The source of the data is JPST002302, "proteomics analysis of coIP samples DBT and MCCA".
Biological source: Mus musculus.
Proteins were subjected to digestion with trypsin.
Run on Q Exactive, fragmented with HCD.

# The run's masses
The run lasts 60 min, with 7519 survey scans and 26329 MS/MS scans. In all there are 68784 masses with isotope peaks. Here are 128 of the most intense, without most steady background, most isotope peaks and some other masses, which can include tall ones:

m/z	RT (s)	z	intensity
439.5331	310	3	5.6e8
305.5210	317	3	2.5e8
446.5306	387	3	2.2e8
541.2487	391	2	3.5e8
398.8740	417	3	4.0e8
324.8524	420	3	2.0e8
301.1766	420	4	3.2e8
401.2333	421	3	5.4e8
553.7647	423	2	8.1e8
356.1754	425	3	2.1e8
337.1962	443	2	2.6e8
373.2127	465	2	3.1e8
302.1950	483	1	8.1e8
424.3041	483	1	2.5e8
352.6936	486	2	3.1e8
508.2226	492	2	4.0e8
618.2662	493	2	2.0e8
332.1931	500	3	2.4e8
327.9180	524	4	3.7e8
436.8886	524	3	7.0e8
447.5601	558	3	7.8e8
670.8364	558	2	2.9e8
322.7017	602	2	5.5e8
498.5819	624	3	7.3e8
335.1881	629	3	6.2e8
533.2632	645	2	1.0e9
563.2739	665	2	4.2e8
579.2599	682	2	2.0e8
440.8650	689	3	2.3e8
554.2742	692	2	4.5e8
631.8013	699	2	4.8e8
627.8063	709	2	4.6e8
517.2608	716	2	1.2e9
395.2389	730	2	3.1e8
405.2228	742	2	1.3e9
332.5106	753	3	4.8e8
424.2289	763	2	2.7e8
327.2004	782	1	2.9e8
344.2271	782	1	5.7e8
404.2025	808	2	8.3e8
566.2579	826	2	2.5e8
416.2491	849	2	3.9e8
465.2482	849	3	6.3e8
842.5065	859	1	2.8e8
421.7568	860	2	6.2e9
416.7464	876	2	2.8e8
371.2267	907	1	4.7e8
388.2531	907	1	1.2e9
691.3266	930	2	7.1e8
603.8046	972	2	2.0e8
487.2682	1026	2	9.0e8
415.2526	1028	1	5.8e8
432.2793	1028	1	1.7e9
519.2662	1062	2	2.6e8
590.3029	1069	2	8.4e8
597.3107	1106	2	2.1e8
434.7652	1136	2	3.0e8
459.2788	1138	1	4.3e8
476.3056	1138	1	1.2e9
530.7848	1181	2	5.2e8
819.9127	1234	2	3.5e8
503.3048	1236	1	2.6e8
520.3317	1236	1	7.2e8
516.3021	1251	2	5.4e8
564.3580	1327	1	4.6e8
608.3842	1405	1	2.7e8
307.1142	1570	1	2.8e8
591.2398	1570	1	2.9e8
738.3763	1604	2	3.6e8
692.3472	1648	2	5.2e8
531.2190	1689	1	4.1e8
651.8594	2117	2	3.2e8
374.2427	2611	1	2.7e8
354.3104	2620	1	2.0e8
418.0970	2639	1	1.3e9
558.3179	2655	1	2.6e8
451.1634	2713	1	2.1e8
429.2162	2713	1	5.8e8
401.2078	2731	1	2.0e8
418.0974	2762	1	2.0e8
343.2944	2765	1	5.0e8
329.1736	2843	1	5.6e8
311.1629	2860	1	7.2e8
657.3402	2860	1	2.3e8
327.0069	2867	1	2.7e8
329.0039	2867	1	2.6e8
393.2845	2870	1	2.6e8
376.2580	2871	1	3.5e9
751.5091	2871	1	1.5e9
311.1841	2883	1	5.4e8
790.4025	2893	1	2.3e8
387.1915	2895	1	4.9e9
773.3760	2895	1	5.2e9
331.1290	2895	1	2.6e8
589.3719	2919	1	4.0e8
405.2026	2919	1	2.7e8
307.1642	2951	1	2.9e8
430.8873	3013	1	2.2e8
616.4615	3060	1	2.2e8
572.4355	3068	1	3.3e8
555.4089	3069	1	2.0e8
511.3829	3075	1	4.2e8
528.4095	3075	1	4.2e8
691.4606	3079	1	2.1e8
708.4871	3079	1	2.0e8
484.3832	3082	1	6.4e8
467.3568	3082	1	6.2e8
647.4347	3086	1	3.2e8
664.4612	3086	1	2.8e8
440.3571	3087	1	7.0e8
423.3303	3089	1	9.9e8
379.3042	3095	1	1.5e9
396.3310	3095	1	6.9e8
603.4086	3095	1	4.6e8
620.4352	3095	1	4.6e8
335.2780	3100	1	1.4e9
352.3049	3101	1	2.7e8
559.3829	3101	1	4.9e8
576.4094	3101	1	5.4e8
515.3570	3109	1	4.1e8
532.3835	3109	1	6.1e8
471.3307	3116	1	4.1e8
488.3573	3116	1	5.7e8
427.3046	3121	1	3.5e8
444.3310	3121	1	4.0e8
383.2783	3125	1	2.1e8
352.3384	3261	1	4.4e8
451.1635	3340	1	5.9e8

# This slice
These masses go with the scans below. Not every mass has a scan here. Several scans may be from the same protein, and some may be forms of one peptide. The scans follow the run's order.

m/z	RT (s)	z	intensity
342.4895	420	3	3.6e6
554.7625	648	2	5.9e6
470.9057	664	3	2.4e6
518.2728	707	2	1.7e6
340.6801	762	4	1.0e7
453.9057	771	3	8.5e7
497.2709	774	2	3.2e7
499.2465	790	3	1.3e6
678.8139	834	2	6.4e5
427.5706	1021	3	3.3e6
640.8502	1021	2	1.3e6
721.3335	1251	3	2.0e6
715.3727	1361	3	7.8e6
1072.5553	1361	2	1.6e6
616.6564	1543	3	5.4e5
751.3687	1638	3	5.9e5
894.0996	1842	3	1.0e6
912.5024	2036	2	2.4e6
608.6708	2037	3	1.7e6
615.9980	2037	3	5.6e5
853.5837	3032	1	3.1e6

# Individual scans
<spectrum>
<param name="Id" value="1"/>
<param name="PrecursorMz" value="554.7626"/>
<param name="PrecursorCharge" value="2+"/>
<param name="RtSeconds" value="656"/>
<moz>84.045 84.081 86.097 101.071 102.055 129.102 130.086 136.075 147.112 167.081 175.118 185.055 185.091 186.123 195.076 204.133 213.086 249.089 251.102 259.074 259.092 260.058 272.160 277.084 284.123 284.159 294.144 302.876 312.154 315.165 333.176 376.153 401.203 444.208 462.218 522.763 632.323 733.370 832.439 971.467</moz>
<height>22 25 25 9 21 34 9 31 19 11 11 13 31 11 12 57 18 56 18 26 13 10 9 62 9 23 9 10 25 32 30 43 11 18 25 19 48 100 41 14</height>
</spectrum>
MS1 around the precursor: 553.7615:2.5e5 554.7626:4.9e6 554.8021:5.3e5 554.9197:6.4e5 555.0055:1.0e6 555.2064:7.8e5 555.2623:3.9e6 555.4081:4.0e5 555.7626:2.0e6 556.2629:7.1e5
Proposed sequence: M[Oxidation]EVTGLEEGK (99%)
Source protein: Titin (Ttn, A2ASS6)
Identified fragments: 733.370 -> y7; 277.084 -> b2; 204.133 -> y2; 249.089 -> a2; 632.323 -> y6; 376.153 -> b3; 832.439 -> y8; 129.102 -> y1-H2O; 315.165 -> y3-H2O; 333.176 -> y3; 259.074 -> b2-H2O; 86.097 -> L/I immonium; 462.218 -> y4; 312.154 -> b3-CH4SO; 84.081 -> K-NH3 immonium; 84.045 -> E-H2O immonium; 102.055 -> E immonium; 147.112 -> y1; 522.763 -> p-CH4SO^2; 213.086 -> b2-CH4SO; 444.208 -> y4-H2O; 259.092 -> internal EE; 401.203 -> internal TGLE; 186.123 -> y2-H2O; 130.086 -> y1-NH3; 272.160 -> internal TGL

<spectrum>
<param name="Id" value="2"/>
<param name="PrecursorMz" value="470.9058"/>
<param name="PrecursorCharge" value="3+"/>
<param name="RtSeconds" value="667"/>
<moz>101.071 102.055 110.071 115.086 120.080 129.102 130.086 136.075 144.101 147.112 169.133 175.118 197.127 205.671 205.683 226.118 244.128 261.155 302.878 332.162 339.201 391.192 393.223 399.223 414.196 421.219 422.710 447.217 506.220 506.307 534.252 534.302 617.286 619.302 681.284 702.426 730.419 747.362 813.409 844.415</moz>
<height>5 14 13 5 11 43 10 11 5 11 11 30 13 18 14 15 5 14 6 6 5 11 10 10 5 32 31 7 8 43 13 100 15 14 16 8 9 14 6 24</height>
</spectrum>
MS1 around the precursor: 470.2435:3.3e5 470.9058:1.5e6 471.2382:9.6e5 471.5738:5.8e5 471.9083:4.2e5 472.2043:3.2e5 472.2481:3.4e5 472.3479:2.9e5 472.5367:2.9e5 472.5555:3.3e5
Proposed sequence: RTYIPVM[Oxidation]SGENK (99%)
Source protein: Titin (Ttn, A2ASS6)
Identified fragments: 534.302 -> b4; 129.102 -> y1-H2O; 506.307 -> a4; 421.219 -> b3; 681.284 -> y6; 617.286 -> y6-CH4SO; 261.155 -> y2; 102.055 -> E immonium; 534.252 -> y5; 147.112 -> y1; 136.075 -> Y immonium; 393.223 -> a3; 130.086 -> y1-NH3; 730.419 -> b6; 702.426 -> a6; 447.217 -> y4; 813.409 -> y8-CH4SO; 244.128 -> y2-NH3

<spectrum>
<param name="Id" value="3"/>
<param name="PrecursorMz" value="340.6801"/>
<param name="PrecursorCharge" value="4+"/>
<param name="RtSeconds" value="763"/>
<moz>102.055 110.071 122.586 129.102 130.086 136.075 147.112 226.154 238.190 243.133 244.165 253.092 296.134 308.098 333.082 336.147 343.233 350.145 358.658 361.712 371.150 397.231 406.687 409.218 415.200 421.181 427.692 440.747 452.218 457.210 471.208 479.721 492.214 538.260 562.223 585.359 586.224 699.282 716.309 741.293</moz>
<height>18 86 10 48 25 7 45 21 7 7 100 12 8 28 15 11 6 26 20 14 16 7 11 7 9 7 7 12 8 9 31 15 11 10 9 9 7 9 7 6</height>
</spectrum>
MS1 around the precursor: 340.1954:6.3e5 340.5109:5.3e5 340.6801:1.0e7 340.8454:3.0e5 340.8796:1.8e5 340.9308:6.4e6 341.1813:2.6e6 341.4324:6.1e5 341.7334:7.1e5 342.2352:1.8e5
Proposed sequence: NDHISAHLEVPK (99%)
Source protein: Titin (Ttn, A2ASS6)
Identified fragments: 244.165 -> y2; 110.071 -> H immonium; 129.102 -> y1-H2O; 147.112 -> y1; 130.086 -> y1-NH3; 226.154 -> y2-H2O; 102.055 -> E immonium; 361.712 -> y6^2; 253.092 -> internal DH; 440.747 -> y8^2; 122.586 -> y2^2; 585.359 -> y5; 296.134 -> internal SAH; 243.133 -> internal LE; 397.231 -> y7^2; 409.218 -> internal HISA; 343.233 -> y3

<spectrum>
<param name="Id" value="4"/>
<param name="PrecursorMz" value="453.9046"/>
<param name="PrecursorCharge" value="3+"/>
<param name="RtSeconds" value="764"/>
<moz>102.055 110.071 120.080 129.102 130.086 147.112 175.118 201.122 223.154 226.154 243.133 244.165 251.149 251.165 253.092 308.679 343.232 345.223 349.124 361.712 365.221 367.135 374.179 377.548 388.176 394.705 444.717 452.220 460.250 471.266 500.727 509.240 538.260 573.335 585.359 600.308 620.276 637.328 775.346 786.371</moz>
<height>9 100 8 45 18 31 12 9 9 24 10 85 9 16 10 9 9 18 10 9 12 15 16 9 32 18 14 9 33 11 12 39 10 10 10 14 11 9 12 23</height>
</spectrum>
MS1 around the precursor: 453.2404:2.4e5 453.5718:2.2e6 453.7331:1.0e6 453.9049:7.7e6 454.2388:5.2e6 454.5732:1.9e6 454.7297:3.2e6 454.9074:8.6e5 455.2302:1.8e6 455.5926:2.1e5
The same neutral mass as scan 3, in a different charge state and at about the same time. Shared peaks include that scan's y1, y2, y3, y5 and y6^2.
Proposed sequence: NDHISAHLEVPK (99%)
Source protein: Titin (Ttn, A2ASS6)
Identified fragments: 110.071 -> H immonium; 244.165 -> y2; 129.102 -> y1-H2O; 509.240 -> b9^2; 388.176 -> b7^2; 147.112 -> y1; 226.154 -> y2-H2O; 130.086 -> y1-NH3; 367.135 -> b3; 444.717 -> b8^2; 500.727 -> b9-NH3^2; 775.346 -> b7; 620.276 -> b6-H2O; 585.359 -> y5; 253.092 -> internal DH; 349.124 -> b3-H2O; 243.133 -> internal LE; 361.712 -> y6^2; 251.149 -> internal HI; 223.154 -> internal HI-CO; 343.232 -> y3; 102.055 -> E immonium; 201.122 -> internal IS; 377.548 -> y10^3

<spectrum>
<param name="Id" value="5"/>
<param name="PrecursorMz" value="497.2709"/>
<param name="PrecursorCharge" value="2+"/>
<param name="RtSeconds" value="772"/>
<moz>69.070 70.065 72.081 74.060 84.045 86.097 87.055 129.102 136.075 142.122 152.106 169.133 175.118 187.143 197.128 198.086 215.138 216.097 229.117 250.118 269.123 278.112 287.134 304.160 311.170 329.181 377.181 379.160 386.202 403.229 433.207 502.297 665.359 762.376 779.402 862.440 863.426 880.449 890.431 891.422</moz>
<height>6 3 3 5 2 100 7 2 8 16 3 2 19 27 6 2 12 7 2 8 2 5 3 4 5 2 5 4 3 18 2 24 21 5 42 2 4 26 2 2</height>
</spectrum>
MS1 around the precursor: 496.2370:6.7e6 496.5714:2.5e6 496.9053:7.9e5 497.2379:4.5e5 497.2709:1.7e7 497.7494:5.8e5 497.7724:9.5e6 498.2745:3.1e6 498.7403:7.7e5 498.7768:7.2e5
Proposed sequence: ITNYVVER (99%)
Source protein: Titin (Ttn, A2ASS6)
Identified fragments: 86.097 -> L/I immonium; 779.402 -> y6; 187.143 -> a2; 880.449 -> y7; 502.297 -> y4; 665.359 -> y5; 175.118 -> y1; 403.229 -> y3; 215.138 -> b2; 250.118 -> internal NY-CO; 136.075 -> Y immonium; 216.097 -> internal TN; 87.055 -> N immonium; 197.128 -> b2-H2O; 762.376 -> y6-NH3; 311.170 -> b3-H2O; 377.181 -> internal NYV; 74.060 -> T immonium; 278.112 -> internal NY; 379.160 -> internal TNY; 304.160 -> y2; 863.426 -> y7-NH3; 386.202 -> y3-NH3; 72.081 -> V immonium; 287.134 -> y2-NH3; 329.181 -> b3; 198.086 -> internal TN-H2O; 862.440 -> y7-H2O; 84.045 -> E-H2O immonium; 229.117 -> internal VE

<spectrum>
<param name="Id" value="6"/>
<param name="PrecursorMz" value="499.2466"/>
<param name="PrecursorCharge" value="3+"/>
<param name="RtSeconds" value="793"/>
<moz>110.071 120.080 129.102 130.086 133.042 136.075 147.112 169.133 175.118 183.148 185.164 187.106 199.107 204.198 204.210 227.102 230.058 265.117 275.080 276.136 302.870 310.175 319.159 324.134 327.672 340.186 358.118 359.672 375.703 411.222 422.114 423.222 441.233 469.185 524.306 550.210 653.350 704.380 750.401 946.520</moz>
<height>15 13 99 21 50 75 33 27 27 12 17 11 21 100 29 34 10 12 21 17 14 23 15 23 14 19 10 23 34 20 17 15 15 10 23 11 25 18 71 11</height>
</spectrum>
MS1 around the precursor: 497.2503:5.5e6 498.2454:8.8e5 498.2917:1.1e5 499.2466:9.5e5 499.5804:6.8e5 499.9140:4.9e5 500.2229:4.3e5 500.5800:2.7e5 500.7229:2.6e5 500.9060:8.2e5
Proposed sequence: C[Carbamidomethyl]NM[Oxidation]KPVPELTYK (99%)
Source protein: Titin (Ttn, A2ASS6)
Identified fragments: 129.102 -> y1-H2O; 136.075 -> Y immonium; 750.401 -> y6; 133.042 -> a1; 227.102 -> internal PE; 375.703 -> y6^2; 147.112 -> y1; 653.350 -> y5; 324.134 -> b5^2; 310.175 -> y2; 524.306 -> y4; 199.107 -> internal PE-CO; 275.080 -> b2; 130.086 -> y1-NH3; 411.222 -> y3; 340.186 -> internal PEL; 276.136 -> internal M[Oxidation]K; 422.114 -> b3; 423.222 -> internal PVPE; 441.233 -> internal PELT; 265.117 -> internal TY; 550.210 -> b4; 946.520 -> y8; 358.118 -> b3-CH4SO

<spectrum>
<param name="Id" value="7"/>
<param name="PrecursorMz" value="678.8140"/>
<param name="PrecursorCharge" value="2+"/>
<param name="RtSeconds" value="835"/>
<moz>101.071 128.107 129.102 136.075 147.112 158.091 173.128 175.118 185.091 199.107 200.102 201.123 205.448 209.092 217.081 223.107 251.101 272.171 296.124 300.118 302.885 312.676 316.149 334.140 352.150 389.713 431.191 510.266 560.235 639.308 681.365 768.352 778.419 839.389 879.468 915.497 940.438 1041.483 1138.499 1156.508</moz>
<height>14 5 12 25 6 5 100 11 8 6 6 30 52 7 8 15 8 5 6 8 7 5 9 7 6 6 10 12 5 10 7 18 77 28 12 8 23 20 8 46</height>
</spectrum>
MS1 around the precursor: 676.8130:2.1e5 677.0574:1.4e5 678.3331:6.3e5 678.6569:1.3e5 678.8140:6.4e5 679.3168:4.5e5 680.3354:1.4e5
Proposed sequence: TVDTTAEQ[Deamidated]TSFR (99%)
Source protein: Titin (Ttn, A2ASS6)
Identified fragments: 173.128 -> a2; 1156.508 -> y10; 201.123 -> b2; 839.389 -> y7; 940.438 -> y8; 1041.483 -> y9; 768.352 -> y6; 510.266 -> y4; 175.118 -> y1; 639.308 -> y5; 316.149 -> b3; 1138.499 -> y10-H2O; 217.081 -> internal DT; 158.091 -> y1-NH3

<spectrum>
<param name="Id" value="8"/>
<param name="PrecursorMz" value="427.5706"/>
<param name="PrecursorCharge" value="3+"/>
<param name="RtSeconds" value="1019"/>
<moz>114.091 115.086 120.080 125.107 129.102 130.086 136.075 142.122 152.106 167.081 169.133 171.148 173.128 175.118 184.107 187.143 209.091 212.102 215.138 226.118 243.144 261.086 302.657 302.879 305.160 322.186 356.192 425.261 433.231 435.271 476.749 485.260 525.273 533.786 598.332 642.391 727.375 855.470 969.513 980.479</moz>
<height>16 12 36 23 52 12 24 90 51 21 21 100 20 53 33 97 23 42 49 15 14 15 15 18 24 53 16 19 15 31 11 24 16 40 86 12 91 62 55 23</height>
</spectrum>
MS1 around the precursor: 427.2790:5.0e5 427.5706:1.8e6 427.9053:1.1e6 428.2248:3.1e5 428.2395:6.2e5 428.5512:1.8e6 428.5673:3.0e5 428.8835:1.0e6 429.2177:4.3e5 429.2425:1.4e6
Proposed sequence: LTPNKEYIFR (99%)
Source protein: Titin (Ttn, A2ASS6)
Identified fragments: 187.143 -> a2; 727.375 -> y5; 598.332 -> y4; 855.470 -> y6; 969.513 -> y7; 175.118 -> y1; 322.186 -> y2; 215.138 -> b2; 212.102 -> internal PN; 533.786 -> y8^2; 120.080 -> F immonium; 184.107 -> internal PN-CO; 435.271 -> y3; 305.160 -> y2-NH3; 485.260 -> y7^2; 136.075 -> Y immonium; 356.192 -> y8^3; 525.273 -> y8-NH3^2; 243.144 -> internal NK; 476.749 -> y7-NH3^2

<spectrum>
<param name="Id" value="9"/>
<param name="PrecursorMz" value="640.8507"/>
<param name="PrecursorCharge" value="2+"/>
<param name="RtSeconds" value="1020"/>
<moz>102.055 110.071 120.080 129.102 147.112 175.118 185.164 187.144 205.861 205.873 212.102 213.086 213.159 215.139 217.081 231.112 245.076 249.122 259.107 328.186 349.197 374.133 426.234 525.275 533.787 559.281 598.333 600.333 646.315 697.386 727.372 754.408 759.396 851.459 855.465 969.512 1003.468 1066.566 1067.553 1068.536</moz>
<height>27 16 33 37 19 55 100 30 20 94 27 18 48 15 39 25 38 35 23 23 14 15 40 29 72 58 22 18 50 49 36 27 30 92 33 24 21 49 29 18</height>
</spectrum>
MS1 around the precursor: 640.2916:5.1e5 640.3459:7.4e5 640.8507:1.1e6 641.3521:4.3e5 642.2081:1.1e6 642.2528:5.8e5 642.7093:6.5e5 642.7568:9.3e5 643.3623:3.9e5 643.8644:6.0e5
The same neutral mass as scan 8, in a different charge state and at about the same time. Shared peaks include that scan's b2, y1, y4, y5, y6, y7 and y8^2.
Proposed sequence: LTPNKEYIFR (99%)
Source protein: Titin (Ttn, A2ASS6)
Identified fragments: 533.787 -> y8^2; 175.118 -> y1; 1066.566 -> y8; 426.234 -> b4; 727.372 -> y5; 120.080 -> F immonium; 855.465 -> y6; 187.144 -> a2; 525.275 -> y8-NH3^2; 102.055 -> E immonium; 969.512 -> y7; 598.333 -> y4; 215.139 -> b2

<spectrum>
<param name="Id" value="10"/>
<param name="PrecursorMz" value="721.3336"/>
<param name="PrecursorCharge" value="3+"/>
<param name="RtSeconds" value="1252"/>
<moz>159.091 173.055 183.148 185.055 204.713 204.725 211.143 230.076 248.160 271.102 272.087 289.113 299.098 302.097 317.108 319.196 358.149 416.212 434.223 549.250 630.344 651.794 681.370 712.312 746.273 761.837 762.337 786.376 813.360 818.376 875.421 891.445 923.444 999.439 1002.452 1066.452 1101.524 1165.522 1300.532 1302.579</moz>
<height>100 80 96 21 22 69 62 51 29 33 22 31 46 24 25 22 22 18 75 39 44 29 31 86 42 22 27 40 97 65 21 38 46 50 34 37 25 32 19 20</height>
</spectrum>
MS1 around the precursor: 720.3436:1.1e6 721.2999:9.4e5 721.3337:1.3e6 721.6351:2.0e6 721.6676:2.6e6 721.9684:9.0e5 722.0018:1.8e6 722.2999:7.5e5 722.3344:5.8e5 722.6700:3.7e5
Proposed sequence: N[Deamidated]GGSPIIGYHVEM[Oxidation]C[Carbamidomethyl]PVGTEK (95%)
Source protein: Titin (Ttn, A2ASS6)
Identified fragments: 173.055 -> b2; 434.223 -> y4; 818.376 -> y14^2; 230.076 -> b3; 999.439 -> b19-H2O^2; 923.444 -> y16^2; 299.098 -> b4-H2O; 630.344 -> y6; 786.376 -> y14-CH4SO^2; 891.445 -> y16-CH4SO^2; 1066.452 -> y9; 1002.452 -> y9-CH4SO; 1165.522 -> y10; 289.113 -> a4; 681.370 -> internal PIIGYH; 651.794 -> y11^2; 762.337 -> y13^2+i; 1101.524 -> y10-CH4SO; 317.108 -> b4; 761.837 -> y13^2; 358.149 -> internal GYH; 1302.579 -> y11; 416.212 -> y4-H2O

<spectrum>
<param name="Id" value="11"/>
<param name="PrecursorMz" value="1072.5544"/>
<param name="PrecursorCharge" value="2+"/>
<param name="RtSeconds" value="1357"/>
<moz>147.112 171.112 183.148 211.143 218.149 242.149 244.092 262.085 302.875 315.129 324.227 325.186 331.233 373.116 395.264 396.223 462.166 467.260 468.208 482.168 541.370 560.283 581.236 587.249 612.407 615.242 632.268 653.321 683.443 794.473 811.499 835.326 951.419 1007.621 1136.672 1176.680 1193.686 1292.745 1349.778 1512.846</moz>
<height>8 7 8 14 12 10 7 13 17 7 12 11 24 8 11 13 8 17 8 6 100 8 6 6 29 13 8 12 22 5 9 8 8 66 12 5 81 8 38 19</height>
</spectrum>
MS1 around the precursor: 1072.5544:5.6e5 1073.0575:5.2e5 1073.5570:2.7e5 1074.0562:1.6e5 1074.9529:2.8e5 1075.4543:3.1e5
Proposed sequence: VAAENM[Oxidation]YGVGEPVQAAPIIAK (99%)
Source protein: Titin (Ttn, A2ASS6)
Identified fragments: 541.370 -> y5; 1193.686 -> y12; 1007.621 -> y10; 1349.778 -> y14; 612.407 -> y6; 331.233 -> y3; 683.443 -> y7; 1512.846 -> y15; 467.260 -> internal PVQAA; 211.143 -> internal PI; 262.085 -> internal NM[Oxidation]; 615.242 -> b6-NH3; 396.223 -> internal PVQA; 1136.672 -> y11; 218.149 -> y2; 324.227 -> internal PII; 395.264 -> internal APII; 325.186 -> internal PVQ; 242.149 -> b3; 811.499 -> y8; 183.148 -> internal PI-CO; 835.326 -> b8-NH3; 632.268 -> b6; 1292.745 -> y13; 147.112 -> y1; 951.419 -> b9; 468.208 -> b5-NH3; 462.166 -> internal AENM[Oxidation]; 171.112 -> b2; 315.129 -> internal AEN; 244.092 -> internal EN; 482.168 -> internal NM[Oxidation]YG; 794.473 -> y8-NH3

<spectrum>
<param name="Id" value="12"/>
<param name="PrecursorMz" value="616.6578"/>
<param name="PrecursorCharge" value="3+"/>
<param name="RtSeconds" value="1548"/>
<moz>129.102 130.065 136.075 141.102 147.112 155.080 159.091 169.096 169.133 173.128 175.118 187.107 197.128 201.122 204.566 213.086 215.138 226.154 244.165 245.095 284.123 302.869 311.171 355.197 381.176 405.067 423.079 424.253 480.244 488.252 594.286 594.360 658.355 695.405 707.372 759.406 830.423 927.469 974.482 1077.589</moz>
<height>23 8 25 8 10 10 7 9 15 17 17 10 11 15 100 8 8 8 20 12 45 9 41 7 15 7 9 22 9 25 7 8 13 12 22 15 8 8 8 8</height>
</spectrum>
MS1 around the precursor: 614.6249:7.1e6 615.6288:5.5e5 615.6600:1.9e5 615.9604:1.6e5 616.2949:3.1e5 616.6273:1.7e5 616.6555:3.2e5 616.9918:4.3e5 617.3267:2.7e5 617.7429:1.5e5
Proposed sequence: [Delta:H(2)C(2)]-AGEPVNIPADVTGLPM[Oxidation]PK (75%); alternatively [Delta:H(2)C(2)]-AGEPVNIPADVTGLP[Oxidation]MPK (10%)
The peaks do not settle the modification site.
Source protein: Titin (Ttn, A2ASS6)
Identified fragments, assuming the first: 284.123 -> b3; 311.171 -> internal PVN; 488.252 -> y4; 129.102 -> y1-H2O; 707.372 -> b7; 424.253 -> y4-CH4SO; 244.165 -> y2; 381.176 -> b4; 759.406 -> y7; 658.355 -> y6; 695.405 -> y7-CH4SO; 147.112 -> y1; 155.080 -> b2; 480.244 -> b5; 1077.589 -> y11-CH4SO; 594.360 -> y6-CH4SO; 226.154 -> y2-H2O; 594.286 -> b6

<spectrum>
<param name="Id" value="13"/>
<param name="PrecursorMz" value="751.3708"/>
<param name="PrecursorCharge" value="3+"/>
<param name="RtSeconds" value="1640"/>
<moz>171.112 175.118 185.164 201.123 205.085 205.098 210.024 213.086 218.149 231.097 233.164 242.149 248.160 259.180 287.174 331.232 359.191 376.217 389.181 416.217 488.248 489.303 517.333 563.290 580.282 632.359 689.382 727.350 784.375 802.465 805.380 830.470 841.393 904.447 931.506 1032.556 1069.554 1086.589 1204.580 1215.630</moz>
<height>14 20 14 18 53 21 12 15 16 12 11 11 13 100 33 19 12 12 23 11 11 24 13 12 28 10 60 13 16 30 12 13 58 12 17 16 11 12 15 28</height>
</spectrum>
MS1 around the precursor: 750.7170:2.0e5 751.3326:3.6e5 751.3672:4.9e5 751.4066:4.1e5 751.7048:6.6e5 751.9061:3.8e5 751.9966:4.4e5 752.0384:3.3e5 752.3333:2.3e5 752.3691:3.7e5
Proposed sequence: VAAENAIGQSDYTEIGDSVLAK picked at isotope +1 (35%); alternatively VAAEN[Deamidated]AIGQSDYTEIGDSVLAK (35%); alternatively VAAENAIGQ[Deamidated]SDYTEIGDSVLAK (15%)
Source protein: Titin (Ttn, A2ASS6)
Identified fragments, assuming the first: 689.382 -> y7; 802.465 -> y8; 331.232 -> y3; 201.123 -> y2-NH3; 931.506 -> y9; 218.149 -> y2; 1032.556 -> y10; 171.112 -> b2; 517.333 -> y5; 242.149 -> b3; 632.359 -> y6

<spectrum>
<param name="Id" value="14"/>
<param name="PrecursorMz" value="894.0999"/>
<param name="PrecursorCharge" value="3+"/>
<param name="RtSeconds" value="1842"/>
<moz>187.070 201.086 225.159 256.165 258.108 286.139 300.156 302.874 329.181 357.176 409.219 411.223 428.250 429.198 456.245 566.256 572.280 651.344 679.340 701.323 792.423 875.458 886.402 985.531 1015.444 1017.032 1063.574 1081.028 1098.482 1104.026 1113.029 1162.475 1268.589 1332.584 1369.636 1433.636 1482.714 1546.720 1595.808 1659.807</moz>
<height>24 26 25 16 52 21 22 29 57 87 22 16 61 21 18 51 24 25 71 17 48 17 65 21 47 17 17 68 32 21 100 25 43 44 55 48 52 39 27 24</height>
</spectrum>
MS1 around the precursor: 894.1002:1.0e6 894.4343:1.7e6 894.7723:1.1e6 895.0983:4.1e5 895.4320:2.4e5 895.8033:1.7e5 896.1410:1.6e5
Proposed sequence: VAEGVPTTEHLLTGLM[Oxidation]EGQEYSFR (99%)
Source protein: Titin (Ttn, A2ASS6)
Identified fragments: 1113.029 -> y19^2; 357.176 -> b4; 679.340 -> internal PTTEHL; 1081.028 -> y19-CH4SO^2; 886.402 -> y7; 428.250 -> a5; 329.181 -> a4; 1369.636 -> y12-CH4SO; 258.108 -> internal QE; 1482.714 -> y13-CH4SO; 566.256 -> internal PTTEH; 1433.636 -> y12; 1015.444 -> y8; 1332.584 -> y11; 1268.589 -> y11-CH4SO; 1546.720 -> y13; 1098.482 -> y9-CH4SO; 1595.808 -> y14-CH4SO; 201.086 -> internal AE; 1162.475 -> y9; 572.280 -> y4; 1659.807 -> y14; 187.070 -> internal EG; 300.156 -> b3; 409.219 -> y3; 286.139 -> internal EGV; 1104.026 -> y19-H2O^2; 429.198 -> internal PTTE; 456.245 -> b5; 701.323 -> y5

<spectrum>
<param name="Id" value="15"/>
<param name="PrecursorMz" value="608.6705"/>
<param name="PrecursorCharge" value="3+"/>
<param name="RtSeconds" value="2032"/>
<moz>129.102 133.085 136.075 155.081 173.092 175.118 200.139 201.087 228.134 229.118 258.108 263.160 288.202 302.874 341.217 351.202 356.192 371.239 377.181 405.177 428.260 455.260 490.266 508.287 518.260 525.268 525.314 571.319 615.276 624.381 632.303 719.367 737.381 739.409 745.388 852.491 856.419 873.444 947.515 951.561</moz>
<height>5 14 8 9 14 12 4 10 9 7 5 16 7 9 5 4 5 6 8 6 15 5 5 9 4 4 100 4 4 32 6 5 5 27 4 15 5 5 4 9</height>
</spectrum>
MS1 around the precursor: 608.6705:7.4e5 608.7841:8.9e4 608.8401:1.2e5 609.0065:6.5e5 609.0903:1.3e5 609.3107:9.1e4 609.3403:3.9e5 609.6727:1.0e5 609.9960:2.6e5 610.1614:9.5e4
Proposed sequence: AEGFINLQVIDVPGPVR (99%)
Source protein: Titin (Ttn, A2ASS6)
Identified fragments: 525.314 -> y5; 624.381 -> y6; 739.409 -> y7; 263.160 -> y5^2; 428.260 -> y4; 852.491 -> y8; 173.092 -> a2; 175.118 -> y1; 201.087 -> b2; 508.287 -> y5-NH3; 951.561 -> y9; 228.134 -> internal IN; 155.081 -> internal PG; 377.181 -> a4; 229.118 -> internal ID; 371.239 -> y3; 405.177 -> b4; 632.303 -> b6; 356.192 -> internal NLQ; 873.444 -> b8; 258.108 -> b3; 490.266 -> a5; 856.419 -> b8-NH3; 455.260 -> internal NLQV; 341.217 -> internal INL; 745.388 -> b7; 351.202 -> internal VPGP; 518.260 -> b5; 615.276 -> b6-NH3; 200.139 -> internal IN-CO

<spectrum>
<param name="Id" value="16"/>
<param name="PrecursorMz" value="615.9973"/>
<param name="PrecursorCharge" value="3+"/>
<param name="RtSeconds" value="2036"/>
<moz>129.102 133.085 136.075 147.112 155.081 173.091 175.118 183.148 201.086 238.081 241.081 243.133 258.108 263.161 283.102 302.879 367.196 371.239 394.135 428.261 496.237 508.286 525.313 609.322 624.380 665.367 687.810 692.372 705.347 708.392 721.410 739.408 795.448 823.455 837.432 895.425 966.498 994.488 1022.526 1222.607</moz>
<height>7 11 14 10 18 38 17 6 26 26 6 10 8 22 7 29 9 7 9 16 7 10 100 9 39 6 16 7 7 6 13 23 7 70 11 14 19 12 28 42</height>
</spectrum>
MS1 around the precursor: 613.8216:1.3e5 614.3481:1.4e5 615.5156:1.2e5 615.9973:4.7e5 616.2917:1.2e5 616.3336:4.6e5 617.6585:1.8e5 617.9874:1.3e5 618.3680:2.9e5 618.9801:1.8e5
Proposed sequence: no peptide assigned

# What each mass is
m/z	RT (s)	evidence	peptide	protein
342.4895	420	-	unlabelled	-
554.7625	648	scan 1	M[Oxidation]EVTGLEEGK	Ttn
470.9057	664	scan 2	RTYIPVM[Oxidation]SGENK	Ttn
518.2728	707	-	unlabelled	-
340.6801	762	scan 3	NDHISAHLEVPK	Ttn
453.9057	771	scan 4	NDHISAHLEVPK	Ttn
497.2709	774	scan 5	ITNYVVER	Ttn
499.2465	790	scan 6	C[Carbamidomethyl]NM[Oxidation]KPVPELTYK	Ttn
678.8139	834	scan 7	TVDTTAEQ[Deamidated]TSFR	Ttn
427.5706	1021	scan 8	LTPNKEYIFR	Ttn
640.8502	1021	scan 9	LTPNKEYIFR	Ttn
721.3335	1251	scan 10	N[Deamidated]GGSPIIGYHVEM[Oxidation]C[Carbamidomethyl]PVGTEK	Ttn
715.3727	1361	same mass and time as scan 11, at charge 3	VAAENM[Oxidation]YGVGEPVQAAPIIAK	Ttn
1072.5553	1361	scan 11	VAAENM[Oxidation]YGVGEPVQAAPIIAK	Ttn
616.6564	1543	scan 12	[Delta:H(2)C(2)]-AGEPVNIPADVTGLPM[Oxidation]PK (site uncertain)	Ttn
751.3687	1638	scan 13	VAAENAIGQSDYTEIGDSVLAK picked at isotope +1 (modification uncertain)	Ttn
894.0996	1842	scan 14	VAEGVPTTEHLLTGLM[Oxidation]EGQEYSFR	Ttn
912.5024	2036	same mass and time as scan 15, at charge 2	AEGFINLQVIDVPGPVR	Ttn
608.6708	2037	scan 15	AEGFINLQVIDVPGPVR	Ttn
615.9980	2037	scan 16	unlabelled	-
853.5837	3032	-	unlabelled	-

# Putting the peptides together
- Scans 1, 2, 3, 4, 5, 6, 7, 8, 9, 10, 11, 12, 13, 14 and 15: 13 peptides of Titin (Ttn, A2ASS6). These scans cover residues 14833-14844, 14867-14883, 15130-15141, 15435-15444, 15604-15611, 15636-15666, 15822-15845, 15946-15967, 16100-16119, 16226-16237, 16313-16324 and 17201-17218 of its 35213 residues.